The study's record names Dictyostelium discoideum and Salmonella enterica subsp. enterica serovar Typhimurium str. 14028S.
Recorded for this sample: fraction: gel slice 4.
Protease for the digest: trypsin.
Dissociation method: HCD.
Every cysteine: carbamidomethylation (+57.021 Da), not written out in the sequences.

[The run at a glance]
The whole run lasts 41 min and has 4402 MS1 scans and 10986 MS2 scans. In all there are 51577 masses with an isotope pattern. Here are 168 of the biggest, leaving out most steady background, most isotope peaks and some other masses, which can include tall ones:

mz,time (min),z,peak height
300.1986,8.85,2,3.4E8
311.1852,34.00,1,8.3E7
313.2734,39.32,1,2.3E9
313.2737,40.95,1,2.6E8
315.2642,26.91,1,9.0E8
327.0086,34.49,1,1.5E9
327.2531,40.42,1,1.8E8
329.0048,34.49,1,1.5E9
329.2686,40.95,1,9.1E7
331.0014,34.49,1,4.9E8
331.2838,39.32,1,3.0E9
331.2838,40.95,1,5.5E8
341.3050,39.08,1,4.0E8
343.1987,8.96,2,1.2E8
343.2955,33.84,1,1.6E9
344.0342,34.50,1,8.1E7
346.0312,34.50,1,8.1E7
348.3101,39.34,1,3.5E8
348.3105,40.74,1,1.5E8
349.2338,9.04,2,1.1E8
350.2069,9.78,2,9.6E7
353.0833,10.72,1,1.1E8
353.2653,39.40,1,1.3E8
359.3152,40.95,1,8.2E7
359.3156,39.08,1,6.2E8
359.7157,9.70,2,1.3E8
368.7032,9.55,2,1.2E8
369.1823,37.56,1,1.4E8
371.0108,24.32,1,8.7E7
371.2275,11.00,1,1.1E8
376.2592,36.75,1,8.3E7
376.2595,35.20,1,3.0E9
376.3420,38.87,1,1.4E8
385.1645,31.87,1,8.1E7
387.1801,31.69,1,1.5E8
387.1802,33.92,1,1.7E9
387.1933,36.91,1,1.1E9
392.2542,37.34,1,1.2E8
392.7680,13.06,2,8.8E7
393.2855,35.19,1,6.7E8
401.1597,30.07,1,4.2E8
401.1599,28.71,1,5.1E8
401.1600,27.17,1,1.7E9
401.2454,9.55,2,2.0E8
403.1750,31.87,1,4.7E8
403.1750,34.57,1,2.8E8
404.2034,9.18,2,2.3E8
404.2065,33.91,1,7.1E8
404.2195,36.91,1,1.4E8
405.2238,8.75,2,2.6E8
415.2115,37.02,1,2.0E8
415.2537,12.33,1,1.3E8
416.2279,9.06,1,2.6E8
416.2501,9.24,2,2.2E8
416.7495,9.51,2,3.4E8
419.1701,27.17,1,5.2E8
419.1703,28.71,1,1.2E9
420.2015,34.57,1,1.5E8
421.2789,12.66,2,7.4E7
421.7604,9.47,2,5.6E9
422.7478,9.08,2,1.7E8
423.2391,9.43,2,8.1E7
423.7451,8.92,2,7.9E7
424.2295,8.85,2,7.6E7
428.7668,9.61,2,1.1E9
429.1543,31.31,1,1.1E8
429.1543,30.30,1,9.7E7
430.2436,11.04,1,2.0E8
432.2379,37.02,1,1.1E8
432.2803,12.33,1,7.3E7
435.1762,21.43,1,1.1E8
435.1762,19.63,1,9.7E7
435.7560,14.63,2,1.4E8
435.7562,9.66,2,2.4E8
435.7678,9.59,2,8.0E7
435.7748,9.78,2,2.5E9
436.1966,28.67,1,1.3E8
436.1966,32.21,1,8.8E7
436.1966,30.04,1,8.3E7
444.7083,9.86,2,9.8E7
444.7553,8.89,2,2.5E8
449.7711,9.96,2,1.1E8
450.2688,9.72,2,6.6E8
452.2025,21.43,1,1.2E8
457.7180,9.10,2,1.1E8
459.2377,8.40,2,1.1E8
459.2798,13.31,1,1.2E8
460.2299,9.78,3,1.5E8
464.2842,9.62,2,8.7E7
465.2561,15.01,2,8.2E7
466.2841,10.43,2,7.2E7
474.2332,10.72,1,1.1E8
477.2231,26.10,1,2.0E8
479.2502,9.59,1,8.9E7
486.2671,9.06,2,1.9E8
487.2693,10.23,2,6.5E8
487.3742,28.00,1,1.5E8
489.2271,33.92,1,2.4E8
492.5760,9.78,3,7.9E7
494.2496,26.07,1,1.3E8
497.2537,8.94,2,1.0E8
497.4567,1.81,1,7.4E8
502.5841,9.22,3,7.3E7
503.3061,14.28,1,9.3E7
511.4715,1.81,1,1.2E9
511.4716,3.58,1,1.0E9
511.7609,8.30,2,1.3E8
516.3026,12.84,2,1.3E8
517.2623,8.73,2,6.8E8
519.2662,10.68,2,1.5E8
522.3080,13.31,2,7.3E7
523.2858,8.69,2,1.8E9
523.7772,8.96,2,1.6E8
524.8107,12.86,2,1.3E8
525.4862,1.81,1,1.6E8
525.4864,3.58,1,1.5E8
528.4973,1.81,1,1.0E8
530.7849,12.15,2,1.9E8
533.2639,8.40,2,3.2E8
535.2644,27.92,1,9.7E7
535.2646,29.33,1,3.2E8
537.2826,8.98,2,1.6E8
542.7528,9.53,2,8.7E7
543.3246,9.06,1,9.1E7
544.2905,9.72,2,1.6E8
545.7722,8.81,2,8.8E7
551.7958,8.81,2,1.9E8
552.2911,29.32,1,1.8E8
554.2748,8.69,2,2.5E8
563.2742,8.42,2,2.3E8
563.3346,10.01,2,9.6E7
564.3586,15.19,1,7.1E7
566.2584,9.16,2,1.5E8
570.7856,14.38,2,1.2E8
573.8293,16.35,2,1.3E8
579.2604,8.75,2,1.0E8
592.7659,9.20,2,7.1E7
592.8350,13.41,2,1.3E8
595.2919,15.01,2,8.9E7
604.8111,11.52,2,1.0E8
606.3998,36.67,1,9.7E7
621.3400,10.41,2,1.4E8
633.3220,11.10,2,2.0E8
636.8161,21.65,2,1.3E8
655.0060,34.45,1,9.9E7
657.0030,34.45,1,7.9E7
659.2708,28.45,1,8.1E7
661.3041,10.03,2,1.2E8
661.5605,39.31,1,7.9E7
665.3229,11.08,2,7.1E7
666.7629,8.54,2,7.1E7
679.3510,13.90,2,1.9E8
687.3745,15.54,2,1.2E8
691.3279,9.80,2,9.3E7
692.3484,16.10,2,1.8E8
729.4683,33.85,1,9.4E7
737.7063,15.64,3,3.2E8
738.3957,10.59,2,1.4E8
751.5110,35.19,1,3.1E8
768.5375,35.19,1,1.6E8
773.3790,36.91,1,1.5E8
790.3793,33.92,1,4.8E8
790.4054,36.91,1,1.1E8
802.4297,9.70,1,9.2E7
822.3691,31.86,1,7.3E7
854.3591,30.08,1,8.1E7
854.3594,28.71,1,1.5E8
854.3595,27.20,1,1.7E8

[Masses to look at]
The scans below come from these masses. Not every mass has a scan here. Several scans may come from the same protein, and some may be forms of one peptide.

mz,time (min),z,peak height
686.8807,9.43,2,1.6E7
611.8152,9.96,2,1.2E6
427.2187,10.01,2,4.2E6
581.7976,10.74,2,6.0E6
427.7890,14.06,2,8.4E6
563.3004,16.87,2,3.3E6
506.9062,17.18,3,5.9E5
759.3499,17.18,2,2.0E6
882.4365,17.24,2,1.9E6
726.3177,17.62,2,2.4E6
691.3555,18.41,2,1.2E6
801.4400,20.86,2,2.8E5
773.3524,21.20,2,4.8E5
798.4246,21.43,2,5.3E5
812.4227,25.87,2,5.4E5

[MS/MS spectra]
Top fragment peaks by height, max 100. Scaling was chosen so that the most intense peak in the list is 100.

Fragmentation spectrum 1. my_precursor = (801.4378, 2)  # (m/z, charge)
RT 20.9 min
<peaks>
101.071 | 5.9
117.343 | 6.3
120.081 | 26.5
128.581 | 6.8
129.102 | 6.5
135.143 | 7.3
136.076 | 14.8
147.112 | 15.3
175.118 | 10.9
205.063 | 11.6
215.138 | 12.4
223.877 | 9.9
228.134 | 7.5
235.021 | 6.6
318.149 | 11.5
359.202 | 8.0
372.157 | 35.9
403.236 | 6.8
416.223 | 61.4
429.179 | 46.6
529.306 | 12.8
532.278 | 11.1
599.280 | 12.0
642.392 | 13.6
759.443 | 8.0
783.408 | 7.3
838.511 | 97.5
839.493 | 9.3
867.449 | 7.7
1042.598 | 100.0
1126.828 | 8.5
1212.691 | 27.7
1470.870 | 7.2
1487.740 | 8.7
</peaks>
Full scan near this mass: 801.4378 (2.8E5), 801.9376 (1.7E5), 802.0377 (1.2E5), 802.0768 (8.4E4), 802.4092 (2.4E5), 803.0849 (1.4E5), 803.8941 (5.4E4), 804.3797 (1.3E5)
Assignment: ELM[Oxidation]GLGFPVLIGPSR
Posterior probability: 99%
From: Folic acid synthesis protein FOL1 (fol1, Q54YD9)
Peak labels:
  120.08 imm(F)
  175.12 y1+
  205.06 int(M[Oxidation]G)
  215.14 a2+
  228.13 int(GLG)
  318.15 int(LM[Oxidation]G)
  359.20 y3+
  372.16 b3-H2O+
  416.22 y4+
  429.18 b4-H2O+
  529.31 y5+
  599.28 b6-H2O+
  642.39 y6+
  838.51 y8+
  1042.60 y10+

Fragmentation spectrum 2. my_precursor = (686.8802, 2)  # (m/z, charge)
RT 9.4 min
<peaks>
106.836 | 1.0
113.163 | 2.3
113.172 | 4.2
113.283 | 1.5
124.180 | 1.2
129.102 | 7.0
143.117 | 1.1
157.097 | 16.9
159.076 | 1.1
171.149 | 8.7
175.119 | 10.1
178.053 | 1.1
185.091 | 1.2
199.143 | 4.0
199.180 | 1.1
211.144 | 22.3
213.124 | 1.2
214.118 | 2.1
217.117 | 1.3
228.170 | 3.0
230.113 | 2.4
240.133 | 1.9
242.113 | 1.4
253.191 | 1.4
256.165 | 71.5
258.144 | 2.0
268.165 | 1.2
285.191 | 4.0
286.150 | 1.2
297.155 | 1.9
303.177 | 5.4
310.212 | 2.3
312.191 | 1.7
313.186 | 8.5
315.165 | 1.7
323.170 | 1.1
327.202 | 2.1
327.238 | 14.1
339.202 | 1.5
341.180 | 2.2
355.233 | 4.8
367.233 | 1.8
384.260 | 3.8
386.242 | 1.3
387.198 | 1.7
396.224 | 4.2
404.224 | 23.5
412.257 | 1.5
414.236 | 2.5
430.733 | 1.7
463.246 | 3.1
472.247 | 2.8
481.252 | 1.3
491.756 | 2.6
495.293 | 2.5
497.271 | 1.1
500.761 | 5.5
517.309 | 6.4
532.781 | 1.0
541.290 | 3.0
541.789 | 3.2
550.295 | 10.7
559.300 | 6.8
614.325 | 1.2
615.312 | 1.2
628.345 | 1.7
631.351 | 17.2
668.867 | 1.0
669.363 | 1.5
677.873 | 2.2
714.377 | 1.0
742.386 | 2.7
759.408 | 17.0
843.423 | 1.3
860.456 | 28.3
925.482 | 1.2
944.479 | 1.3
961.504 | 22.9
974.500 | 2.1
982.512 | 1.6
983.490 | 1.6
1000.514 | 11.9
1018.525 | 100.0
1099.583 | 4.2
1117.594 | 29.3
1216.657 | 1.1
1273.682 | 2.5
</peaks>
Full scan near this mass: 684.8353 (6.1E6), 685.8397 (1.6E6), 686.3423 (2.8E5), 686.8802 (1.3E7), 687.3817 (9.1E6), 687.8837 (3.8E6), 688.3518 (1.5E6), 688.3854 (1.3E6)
Assignment: VGVVGTTQNITQR
Posterior probability: 99%
From: Probable ATP-dependent RNA helicase ddx3 (ddx3, Q54QS3)
Peak labels:
  129.10 a2+
  157.10 b2+
  159.08 int(GT)
  171.15 int(VV-CO)
  175.12 y1+
  199.14 int(VV)
  228.17 a3+
  230.11 int(TQ)
  240.13 int(VGT-H2O)
  256.17 b3+
  258.14 int(VGT)
  286.15 y2-NH3+
  303.18 y2+
  313.19 int(GVVG)
  327.24 a4+
  355.23 b4+
  384.26 a5+
  387.20 y3-NH3+
  404.22 y3+
  412.26 b5+
  430.73 y7++
  472.25 y8-H2O++
  481.25 y8++
  495.29 b6-H2O+
  500.76 y9-H2O++
  517.31 y4+
  550.30 y10-H2O++
  559.30 y10++
  614.33 y5-NH3+
  628.35 y12-H2O++
  631.35 y5+
  677.87 parent-H2O++
  742.39 y6-NH3+
  759.41 y6+
  843.42 y7-NH3+
  860.46 y7+
  944.48 y8-NH3+
  961.50 y8+
  1000.51 y9-H2O+
  1018.53 y9+
  1099.58 y10-H2O+
  1117.59 y10+
  1216.66 y11+
  1273.68 y12+

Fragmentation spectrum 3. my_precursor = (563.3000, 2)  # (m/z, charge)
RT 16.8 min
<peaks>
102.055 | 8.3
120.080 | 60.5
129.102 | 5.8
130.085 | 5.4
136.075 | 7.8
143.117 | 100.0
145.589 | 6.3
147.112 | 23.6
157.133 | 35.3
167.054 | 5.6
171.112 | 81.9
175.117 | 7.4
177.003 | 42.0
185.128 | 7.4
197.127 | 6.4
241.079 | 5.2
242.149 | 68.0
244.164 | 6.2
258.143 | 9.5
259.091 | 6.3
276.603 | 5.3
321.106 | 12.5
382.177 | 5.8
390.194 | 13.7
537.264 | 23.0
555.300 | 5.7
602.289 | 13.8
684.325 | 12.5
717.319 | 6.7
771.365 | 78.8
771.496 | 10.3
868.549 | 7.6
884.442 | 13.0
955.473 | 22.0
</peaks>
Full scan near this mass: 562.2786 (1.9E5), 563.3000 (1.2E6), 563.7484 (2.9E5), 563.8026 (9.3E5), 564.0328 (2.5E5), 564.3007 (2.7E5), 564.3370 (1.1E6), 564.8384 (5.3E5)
Assignment: GLAISFFNEK
Posterior probability: 99%
From: Probable ATP-dependent RNA helicase ddx3 (ddx3, Q54QS3)
Peak labels:
  102.06 imm(E)
  120.08 imm(F)
  129.10 y1-H2O+
  130.09 y1-NH3+
  143.12 a2+
  147.11 y1+
  157.13 int(LA-CO)
  171.11 b2+
  185.13 int(LA)
  242.15 b3+
  258.14 y2-H2O+
  390.19 y3+
  537.26 y4+
  684.33 y5+
  771.37 y6+
  884.44 y7+
  955.47 y8+

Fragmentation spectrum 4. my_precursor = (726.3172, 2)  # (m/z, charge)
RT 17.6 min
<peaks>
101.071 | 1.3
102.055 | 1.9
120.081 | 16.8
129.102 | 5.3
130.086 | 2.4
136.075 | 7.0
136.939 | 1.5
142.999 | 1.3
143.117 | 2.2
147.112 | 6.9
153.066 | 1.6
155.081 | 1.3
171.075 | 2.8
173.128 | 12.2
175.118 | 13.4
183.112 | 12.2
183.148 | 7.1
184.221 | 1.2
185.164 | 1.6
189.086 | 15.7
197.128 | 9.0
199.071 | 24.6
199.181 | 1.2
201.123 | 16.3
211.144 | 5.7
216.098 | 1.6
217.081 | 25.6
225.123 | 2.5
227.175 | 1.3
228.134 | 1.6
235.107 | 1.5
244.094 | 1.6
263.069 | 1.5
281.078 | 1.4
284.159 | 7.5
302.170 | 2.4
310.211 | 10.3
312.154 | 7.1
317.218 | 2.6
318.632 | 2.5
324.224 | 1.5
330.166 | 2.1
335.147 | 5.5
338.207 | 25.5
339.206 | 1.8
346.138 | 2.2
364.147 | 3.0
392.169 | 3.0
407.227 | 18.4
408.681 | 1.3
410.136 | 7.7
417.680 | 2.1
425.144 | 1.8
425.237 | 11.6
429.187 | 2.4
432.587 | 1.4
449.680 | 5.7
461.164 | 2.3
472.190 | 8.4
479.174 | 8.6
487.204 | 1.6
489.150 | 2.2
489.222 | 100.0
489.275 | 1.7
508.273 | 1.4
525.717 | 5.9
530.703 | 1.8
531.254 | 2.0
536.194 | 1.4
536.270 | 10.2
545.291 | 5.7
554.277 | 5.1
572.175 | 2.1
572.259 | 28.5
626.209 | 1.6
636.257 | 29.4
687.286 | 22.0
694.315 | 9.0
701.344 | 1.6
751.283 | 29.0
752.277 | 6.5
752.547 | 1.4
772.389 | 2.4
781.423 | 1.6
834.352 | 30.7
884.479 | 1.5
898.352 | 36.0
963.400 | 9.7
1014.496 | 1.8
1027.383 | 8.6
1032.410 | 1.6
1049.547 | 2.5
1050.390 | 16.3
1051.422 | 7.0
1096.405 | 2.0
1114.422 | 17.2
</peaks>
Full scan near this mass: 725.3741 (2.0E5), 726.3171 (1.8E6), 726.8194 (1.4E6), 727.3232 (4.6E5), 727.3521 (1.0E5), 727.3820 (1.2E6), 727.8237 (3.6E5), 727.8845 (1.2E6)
Assignment: [Gln->pyro-Glu]-QIISEFDM[Oxidation]PGCR
Posterior probability: 99%
From: Probable ATP-dependent RNA helicase ddx3 (ddx3, Q54QS3)
Peak labels:
  101.07 imm(Q)
  102.06 imm(E)
  120.08 imm(F)
  155.08 int(PG)
  173.13 int(IS-CO)
  175.12 y1+
  183.11 int(IS-H2O)
  189.09 int(SE-CO)
  197.13 a2+
  199.07 int(SE-H2O)
  199.18 int(II-CO)
  201.12 int(IS)
  217.08 int(SE)
  225.12 b2+
  227.18 int(II)
  263.07 int(DM[Oxidation])
  310.21 a3+
  312.15 int(ISE-H2O)
  330.17 int(ISE)
  335.15 y2+
  338.21 b3+
  346.14 int(SEF-H2O)
  364.15 int(SEF)
  392.17 y3+
  407.23 b4-H2O+
  410.14 int(FDM[Oxidation])
  417.68 y7-CH4SO++
  425.24 b4+
  449.68 y7++
  472.19 y4-NH3+
  479.17 int(SEFD)
  489.22 y4+
  536.27 b5-H2O+
  554.28 b5+
  572.26 y5-CH4SO+
  636.26 y5+
  687.29 y6-CH4SO+
  694.32 parent-CH4SO++
  701.34 b6+
  751.28 y6+
  834.35 y7-CH4SO+
  898.35 y7+
  963.40 b8+
  1027.38 y8+
  1096.41 y9-H2O+
  1114.42 y9+

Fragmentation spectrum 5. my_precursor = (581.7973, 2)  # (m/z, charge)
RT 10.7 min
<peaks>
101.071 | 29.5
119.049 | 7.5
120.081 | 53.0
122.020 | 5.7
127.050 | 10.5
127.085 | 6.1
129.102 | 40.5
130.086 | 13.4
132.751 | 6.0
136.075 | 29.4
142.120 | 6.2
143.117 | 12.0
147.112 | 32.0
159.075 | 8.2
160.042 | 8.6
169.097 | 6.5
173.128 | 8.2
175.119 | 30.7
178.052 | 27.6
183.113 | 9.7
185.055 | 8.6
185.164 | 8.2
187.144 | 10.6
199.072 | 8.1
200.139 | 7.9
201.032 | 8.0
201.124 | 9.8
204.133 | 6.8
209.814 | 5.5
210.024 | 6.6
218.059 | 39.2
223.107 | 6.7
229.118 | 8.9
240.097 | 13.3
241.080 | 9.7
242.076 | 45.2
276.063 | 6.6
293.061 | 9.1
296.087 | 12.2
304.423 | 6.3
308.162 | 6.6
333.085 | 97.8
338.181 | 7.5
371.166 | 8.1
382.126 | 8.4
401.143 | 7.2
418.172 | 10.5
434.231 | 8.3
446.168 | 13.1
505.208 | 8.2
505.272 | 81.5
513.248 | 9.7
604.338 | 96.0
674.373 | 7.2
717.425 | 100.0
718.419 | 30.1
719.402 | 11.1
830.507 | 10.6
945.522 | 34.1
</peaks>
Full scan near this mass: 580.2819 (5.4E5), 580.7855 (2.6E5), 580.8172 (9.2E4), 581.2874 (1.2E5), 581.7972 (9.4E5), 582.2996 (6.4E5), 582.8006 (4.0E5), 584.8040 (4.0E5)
Assignment: GCDILVATTGR
Posterior probability: 99%
From: Probable ATP-dependent RNA helicase ddx3 (ddx3, Q54QS3)
Peak labels:
  159.08 int(TG)
  175.12 y1+
  201.12 int(DI-CO)
  218.06 b2+
  229.12 int(DI)
  276.06 int(CD)
  333.09 b3+
  418.17 a4+
  434.23 y4+
  446.17 b4+
  505.27 y5+
  604.34 y6+
  717.43 y7+
  830.51 y8+
  945.52 y9+

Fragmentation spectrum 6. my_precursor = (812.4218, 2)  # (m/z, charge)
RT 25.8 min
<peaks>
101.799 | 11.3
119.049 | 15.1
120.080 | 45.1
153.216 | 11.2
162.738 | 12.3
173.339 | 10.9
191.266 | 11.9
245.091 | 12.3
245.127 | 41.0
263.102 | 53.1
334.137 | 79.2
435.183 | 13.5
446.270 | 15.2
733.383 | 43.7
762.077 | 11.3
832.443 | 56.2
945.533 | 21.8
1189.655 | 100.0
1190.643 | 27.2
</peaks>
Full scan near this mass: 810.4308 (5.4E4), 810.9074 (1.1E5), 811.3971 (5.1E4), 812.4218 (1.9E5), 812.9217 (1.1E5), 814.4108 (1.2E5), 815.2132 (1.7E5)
Assignment: [Formyl]-SFATPFLVATDIASR
Posterior probability: 85%
From: Probable ATP-dependent RNA helicase ddx3 (ddx3, Q54QS3)
Peak labels:
  120.08 imm(F)
  245.09 b2-H2O+
  245.13 y2-NH3+
  263.10 b2+
  334.14 b3+
  435.18 b4+
  446.27 y4+
  733.38 y7+
  832.44 y8+
  945.53 y9+
  1189.66 y11+

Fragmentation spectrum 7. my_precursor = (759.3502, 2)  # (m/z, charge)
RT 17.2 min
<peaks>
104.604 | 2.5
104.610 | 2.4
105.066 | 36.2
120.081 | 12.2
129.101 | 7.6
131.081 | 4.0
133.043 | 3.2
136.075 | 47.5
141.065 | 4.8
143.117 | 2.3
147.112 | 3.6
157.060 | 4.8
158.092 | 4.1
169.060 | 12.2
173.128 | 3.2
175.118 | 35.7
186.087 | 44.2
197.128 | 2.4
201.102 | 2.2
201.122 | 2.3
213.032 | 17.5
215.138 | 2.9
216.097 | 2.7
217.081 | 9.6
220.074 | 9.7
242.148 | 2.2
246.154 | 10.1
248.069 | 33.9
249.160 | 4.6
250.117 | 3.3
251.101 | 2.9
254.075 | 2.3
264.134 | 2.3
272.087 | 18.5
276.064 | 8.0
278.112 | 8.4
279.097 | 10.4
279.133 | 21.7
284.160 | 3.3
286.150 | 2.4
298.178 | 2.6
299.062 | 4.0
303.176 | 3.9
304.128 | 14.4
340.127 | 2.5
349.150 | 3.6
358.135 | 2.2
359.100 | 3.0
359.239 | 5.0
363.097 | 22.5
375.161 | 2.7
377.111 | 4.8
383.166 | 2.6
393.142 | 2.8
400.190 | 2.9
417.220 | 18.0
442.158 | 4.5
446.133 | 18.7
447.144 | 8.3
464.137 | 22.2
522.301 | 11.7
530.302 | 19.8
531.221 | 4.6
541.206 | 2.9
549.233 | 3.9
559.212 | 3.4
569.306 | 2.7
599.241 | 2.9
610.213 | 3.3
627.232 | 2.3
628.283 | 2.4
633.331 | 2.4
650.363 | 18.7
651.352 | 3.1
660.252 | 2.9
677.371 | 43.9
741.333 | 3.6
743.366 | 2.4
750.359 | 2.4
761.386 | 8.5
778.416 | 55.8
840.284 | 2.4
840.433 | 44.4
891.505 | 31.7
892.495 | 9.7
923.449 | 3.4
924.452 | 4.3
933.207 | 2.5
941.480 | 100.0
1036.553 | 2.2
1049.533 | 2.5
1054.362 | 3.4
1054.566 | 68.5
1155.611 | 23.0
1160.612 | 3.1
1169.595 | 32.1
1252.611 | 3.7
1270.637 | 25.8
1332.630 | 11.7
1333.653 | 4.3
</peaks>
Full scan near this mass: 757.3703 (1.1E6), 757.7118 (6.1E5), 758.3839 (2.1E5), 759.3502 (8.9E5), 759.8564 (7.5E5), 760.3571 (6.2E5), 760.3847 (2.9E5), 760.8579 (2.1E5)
Assignment: SCDTLTYFLNQR
Posterior probability: 90%
From: Probable ATP-dependent RNA helicase ddx3 (ddx3, Q54QS3)
Peak labels:
  120.08 imm(F)
  133.04 imm(C(cam))
  136.08 imm(Y)
  158.09 y1-NH3+
  175.12 y1+
  197.13 int(TL-H2O)
  215.14 int(TL)
  217.08 int(DT)
  220.07 a2+
  248.07 b2+
  276.06 int(CD)
  286.15 y2-NH3+
  303.18 y2+
  359.10 int(CDT-H2O)
  363.10 b3+
  377.11 int(CDT)
  400.19 y3-NH3+
  417.22 y3+
  446.13 b4-H2O+
  530.30 y4+
  559.21 b5-H2O+
  569.31 y9-H2O++
  677.37 y5+
  840.43 y6+
  924.45 y7-NH3+
  941.48 y7+
  1036.55 y8-H2O+
  1054.57 y8+
  1155.61 y9+
  1270.64 y10+

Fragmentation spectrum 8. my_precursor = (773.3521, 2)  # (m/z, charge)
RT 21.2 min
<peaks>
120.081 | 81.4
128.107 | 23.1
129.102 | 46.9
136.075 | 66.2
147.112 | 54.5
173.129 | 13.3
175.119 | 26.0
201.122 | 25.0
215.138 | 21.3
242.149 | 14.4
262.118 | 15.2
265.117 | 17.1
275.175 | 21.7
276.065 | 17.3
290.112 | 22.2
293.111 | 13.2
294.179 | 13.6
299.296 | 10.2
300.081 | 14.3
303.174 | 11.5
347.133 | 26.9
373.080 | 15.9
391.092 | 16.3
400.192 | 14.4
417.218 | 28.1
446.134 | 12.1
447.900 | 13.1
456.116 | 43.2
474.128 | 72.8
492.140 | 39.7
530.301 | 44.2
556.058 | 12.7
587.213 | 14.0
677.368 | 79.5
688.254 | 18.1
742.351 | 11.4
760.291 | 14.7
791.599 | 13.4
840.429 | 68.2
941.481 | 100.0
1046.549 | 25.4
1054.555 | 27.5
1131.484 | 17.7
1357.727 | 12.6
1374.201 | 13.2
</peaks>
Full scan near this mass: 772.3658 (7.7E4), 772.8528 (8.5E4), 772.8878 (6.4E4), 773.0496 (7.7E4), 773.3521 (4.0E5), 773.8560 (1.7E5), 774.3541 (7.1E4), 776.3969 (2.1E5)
Compared with scan 7, the neutral mass is about 28.00 Da heavier. Shared peaks include that scan's y1+, y2+, y3+, y4+, y5+, y6+, y7+ and y8+. Shifted by that mass: that scan's b2+ to 276.07, b3+ to 391.09.
Assignment: [Formyl]-SCDTLTYFLNQR
Posterior probability: 85%
Also possible: S[Formyl]CDTLTYFLNQR (prob. 5%)
From: Probable ATP-dependent RNA helicase ddx3 (ddx3, Q54QS3)
Peak labels (best match):
  120.08 imm(F)
  136.08 imm(Y)
  175.12 y1+
  215.14 int(TL)
  265.12 int(TY)
  276.07 b2+
  303.17 y2+
  373.08 b3-H2O+
  391.09 b3+
  400.19 y3-NH3+
  417.22 y3+
  474.13 b4-H2O+
  492.14 b4+
  530.30 y4+
  587.21 b5-H2O+
  677.37 y5+
  688.25 b6-H2O+
  840.43 y6+
  941.48 y7+
  1054.56 y8+

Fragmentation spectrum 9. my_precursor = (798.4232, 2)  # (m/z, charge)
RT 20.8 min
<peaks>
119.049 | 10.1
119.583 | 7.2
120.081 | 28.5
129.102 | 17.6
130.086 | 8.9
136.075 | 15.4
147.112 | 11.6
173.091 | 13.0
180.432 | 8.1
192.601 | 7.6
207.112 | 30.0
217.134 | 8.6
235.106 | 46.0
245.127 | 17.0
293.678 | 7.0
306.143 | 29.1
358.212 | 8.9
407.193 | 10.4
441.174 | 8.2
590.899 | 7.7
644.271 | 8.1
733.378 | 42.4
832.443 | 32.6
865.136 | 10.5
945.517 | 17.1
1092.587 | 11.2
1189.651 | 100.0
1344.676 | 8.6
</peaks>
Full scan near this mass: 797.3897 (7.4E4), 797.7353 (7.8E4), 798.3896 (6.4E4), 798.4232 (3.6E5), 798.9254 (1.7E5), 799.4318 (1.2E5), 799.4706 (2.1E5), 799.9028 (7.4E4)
Against scan 6, this peptide measures about 28.00 Da lighter. The peaks in common include scan 6's y7+, y8+ and y11+. Shifted by that mass: that scan's b2+ to 235.11, b3+ to 306.14, b4+ to 407.19.
Assignment: SFATPFLVATDIASR
Posterior probability: 90%
From: Probable ATP-dependent RNA helicase ddx3 (ddx3, Q54QS3)
Peak labels:
  120.08 imm(F)
  173.09 int(AT)
  207.11 a2+
  217.13 int(PF-CO)
  235.11 b2+
  245.13 int(PF)
  306.14 b3+
  358.21 int(PFL)
  407.19 b4+
  733.38 y7+
  832.44 y8+
  1189.65 y11+

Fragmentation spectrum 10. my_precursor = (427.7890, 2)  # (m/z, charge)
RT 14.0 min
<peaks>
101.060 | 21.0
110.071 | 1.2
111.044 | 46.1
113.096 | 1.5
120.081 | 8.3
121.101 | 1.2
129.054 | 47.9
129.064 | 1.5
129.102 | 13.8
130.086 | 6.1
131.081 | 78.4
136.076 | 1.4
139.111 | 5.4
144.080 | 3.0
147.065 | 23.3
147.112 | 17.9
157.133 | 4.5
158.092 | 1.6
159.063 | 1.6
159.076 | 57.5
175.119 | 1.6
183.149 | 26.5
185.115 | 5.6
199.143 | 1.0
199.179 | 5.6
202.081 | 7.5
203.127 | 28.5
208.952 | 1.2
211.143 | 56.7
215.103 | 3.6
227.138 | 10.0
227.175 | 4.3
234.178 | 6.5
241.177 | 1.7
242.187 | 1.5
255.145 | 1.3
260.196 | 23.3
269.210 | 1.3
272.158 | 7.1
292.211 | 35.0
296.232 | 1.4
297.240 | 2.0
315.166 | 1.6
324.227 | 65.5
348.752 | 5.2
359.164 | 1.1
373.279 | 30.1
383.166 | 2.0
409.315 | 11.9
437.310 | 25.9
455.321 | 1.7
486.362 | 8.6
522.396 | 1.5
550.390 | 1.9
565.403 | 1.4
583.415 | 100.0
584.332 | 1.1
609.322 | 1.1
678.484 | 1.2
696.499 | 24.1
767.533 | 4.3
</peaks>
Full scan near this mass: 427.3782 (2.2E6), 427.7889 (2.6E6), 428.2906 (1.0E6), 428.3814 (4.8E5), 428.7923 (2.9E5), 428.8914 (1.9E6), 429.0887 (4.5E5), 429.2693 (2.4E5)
Assignment: SALPIILK
Posterior probability: 99%
From: Probable ATP-dependent RNA helicase ddx3 (ddx3, Q54QS3)
Peak labels:
  129.10 y1-H2O+
  130.09 y1-NH3+
  131.08 a2+
  147.11 y1+
  159.08 b2+
  183.15 int(LP-CO)
  199.18 int(II-CO)
  211.14 int(LP)
  227.18 int(II)
  242.19 y2-H2O+
  260.20 y2+
  272.16 b3+
  292.21 y5++
  324.23 int(LPI)
  348.75 y6++
  373.28 y3+
  437.31 int(LPII)
  486.36 y4+
  583.42 y5+
  696.50 y6+
  767.53 y7+

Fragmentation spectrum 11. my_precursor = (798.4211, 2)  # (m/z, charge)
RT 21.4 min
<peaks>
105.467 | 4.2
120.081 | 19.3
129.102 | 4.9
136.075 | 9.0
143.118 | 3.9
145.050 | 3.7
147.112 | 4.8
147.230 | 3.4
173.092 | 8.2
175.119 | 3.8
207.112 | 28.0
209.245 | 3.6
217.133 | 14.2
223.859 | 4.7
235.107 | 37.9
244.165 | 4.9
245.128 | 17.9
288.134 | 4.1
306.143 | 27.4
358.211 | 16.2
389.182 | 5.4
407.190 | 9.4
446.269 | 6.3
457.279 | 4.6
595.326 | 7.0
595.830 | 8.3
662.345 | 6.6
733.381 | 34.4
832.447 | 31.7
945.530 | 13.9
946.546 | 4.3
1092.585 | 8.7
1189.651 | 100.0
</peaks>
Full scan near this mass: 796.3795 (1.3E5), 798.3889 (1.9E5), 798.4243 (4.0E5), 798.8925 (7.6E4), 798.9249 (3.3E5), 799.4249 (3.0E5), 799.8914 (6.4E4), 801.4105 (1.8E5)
Same precursor as scan 9. The peaks in common include scan 9's b2+, b3+, b4+, y7+, y8+ and y11+.
Assignment: SFATPFLVATDIASR
Posterior probability: 99%
From: Probable ATP-dependent RNA helicase ddx3 (ddx3, Q54QS3)
Peak labels:
  120.08 imm(F)
  173.09 int(AT)
  175.12 y1+
  207.11 a2+
  217.13 int(PF-CO)
  235.11 b2+
  245.13 int(PF)
  288.13 b3-H2O+
  306.14 b3+
  358.21 int(PFL)
  389.18 b4-H2O+
  407.19 b4+
  446.27 y4+
  457.28 int(PFLV)
  595.33 y11++
  595.83 y11++ iso1
  662.35 y6+
  733.38 y7+
  832.45 y8+
  945.53 y9+
  1189.65 y11+

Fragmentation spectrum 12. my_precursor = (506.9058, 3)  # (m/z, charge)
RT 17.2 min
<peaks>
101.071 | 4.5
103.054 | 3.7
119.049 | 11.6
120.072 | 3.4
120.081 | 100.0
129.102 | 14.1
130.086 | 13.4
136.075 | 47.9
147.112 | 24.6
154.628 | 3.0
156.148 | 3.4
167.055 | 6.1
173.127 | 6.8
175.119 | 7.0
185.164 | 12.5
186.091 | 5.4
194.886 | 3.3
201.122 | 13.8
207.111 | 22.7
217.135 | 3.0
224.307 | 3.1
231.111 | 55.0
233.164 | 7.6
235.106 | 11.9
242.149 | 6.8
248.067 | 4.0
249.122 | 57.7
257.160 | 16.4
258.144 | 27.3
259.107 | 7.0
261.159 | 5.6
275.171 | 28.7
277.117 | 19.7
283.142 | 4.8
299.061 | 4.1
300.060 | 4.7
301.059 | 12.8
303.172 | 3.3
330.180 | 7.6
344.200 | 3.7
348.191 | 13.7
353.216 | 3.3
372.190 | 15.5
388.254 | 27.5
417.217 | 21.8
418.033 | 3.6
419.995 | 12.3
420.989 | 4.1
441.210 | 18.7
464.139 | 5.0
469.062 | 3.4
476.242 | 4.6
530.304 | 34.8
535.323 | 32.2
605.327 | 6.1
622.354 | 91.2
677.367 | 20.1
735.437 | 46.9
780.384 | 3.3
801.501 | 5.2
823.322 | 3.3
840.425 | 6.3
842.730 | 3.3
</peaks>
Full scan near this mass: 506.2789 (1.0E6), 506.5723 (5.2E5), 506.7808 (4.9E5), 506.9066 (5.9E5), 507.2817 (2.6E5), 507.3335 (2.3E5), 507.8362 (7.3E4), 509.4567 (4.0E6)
Assignment: SCDTLTYFLNQR isolated at M+1
Posterior probability: 95%
From: Probable ATP-dependent RNA helicase ddx3 (ddx3, Q54QS3)
Peak labels:
  101.07 imm(Q)
  120.08 imm(F)
  136.08 imm(Y)
  175.12 y1+
  248.07 b2+
  303.17 y2+
  417.22 y3+
  464.14 b4+
  530.30 y4+
  677.37 y5+
  823.32 b7-H2O+
  840.43 y6+

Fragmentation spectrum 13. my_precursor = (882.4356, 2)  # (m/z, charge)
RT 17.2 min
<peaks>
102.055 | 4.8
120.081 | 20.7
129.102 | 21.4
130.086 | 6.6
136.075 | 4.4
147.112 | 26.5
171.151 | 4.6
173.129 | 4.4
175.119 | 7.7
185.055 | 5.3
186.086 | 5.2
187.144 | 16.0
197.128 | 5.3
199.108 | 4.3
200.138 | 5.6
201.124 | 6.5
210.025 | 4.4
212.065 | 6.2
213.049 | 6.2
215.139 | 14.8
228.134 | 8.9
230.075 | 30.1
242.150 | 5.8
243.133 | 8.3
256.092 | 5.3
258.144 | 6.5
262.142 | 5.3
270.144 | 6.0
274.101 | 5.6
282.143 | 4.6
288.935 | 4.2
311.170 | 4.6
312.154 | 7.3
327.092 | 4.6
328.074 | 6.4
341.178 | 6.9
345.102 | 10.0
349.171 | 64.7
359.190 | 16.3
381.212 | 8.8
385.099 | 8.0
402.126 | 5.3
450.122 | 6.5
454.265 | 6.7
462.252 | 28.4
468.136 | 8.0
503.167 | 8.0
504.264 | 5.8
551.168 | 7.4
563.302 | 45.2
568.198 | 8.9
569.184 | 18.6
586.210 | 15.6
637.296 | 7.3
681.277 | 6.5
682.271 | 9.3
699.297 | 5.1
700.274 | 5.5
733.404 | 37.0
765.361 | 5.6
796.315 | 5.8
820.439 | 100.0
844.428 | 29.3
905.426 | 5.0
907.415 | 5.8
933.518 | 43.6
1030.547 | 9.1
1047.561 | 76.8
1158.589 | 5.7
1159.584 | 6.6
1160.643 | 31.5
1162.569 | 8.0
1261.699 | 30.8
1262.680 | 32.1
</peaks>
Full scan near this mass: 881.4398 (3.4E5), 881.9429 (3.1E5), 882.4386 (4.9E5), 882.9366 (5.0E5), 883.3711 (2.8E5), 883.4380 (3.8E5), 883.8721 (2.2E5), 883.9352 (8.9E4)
Assignment: DNDGTTLNISGLTISDK
Posterior probability: 99%
From: Probable ATP-dependent RNA helicase ddx3 (ddx3, Q54QS3)
Peak labels:
  129.10 y1-H2O+
  130.09 y1-NH3+
  147.11 y1+
  173.13 int(IS-CO)
  187.14 int(TL-CO)
  197.13 int(TL-H2O)
  200.14 int(LN-CO)
  201.12 int(IS)
  212.07 b2-H2O+
  213.05 b2-NH3+
  215.14 int(TL)
  228.13 int(LN)
  230.08 b2+
  256.09 int(DGT-H2O)
  258.14 int(ISG)
  262.14 y2+
  274.10 int(DGT)
  327.09 b3-H2O+
  328.07 b3-NH3+
  345.10 b3+
  349.17 y3+
  359.19 int(SGLT)
  385.10 b4-NH3+
  402.13 b4+
  462.25 y4+
  503.17 b5+
  563.30 y5+
  586.21 b6-H2O+
  699.30 b7-H2O+
  700.27 b7-NH3+
  733.40 y7+
  820.44 y8+
  933.52 y9+
  1030.55 y10-NH3+
  1047.56 y10+
  1160.64 y11+
  1261.70 y12+

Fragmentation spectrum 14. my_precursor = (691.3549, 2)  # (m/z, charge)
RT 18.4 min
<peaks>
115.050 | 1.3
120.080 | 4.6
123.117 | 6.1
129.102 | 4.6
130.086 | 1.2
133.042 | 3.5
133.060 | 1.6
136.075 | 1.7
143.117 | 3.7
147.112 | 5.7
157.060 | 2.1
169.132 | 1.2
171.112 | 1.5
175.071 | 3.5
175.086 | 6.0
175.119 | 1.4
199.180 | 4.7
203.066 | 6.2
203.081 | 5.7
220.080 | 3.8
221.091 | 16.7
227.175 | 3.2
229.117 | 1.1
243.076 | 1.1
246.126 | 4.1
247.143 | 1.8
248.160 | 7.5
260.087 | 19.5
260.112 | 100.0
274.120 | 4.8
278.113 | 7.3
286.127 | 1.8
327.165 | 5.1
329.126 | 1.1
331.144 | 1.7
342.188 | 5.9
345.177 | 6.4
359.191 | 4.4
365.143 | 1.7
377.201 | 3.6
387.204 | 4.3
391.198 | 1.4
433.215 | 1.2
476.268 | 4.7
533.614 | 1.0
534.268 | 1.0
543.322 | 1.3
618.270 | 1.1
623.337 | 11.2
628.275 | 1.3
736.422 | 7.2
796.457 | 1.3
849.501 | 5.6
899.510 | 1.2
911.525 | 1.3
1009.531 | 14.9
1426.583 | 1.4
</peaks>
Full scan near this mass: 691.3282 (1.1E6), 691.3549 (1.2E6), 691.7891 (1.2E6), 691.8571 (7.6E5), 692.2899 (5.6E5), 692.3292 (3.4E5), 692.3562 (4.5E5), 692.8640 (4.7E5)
Assignment: SDGLCLIFVETK
Posterior probability: 99%
From: Probable ATP-dependent RNA helicase ddx3 (ddx3, Q54QS3)
Peak labels:
  120.08 imm(F)
  129.10 y1-H2O+
  130.09 y1-NH3+
  133.04 imm(C(cam))
  147.11 y1+
  175.07 a2+
  203.07 b2+
  248.16 y2+
  260.09 b3+
  331.14 int(GLC)
  359.19 y3-H2O+
  377.20 y3+
  387.20 int(LCL)
  476.27 y4+
  534.27 int(CLIF)
  623.34 y5+
  628.28 b6-H2O+
  736.42 y6+
  849.50 y7+
  1009.53 y8+

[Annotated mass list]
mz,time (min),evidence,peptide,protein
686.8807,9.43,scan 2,VGVVGTTQNITQR,ddx3
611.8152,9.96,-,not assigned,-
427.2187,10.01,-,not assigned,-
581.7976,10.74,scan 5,GCDILVATTGR,ddx3
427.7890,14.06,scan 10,SALPIILK,ddx3
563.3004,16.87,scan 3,GLAISFFNEK,ddx3
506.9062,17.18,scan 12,SCDTLTYFLNQR isolated at M+1,ddx3
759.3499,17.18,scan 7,SCDTLTYFLNQR,ddx3
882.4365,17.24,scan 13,DNDGTTLNISGLTISDK,ddx3
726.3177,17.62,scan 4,[Gln->pyro-Glu]-QIISEFDM[Oxidation]PGCR,ddx3
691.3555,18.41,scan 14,SDGLCLIFVETK,ddx3
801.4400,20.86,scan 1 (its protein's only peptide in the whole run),ELM[Oxidation]GLGFPVLIGPSR,fol1 (rests on one peptide)
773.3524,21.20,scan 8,[Formyl]-SCDTLTYFLNQR (site uncertain),ddx3
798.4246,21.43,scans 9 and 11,SFATPFLVATDIASR,ddx3
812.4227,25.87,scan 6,[Formyl]-SFATPFLVATDIASR,ddx3

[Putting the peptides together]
- Scans 2, 3, 4, 5, 6, 7, 8, 9, 10, 11, 12, 13 and 14: 9 peptides of Probable ATP-dependent RNA helicase ddx3 (ddx3, Q54QS3). These scans cover residues 8-24, 276-283, 380-390, 427-438, 469-481, 503-514, 516-527, 552-566 and 602-611 of its 712 residues.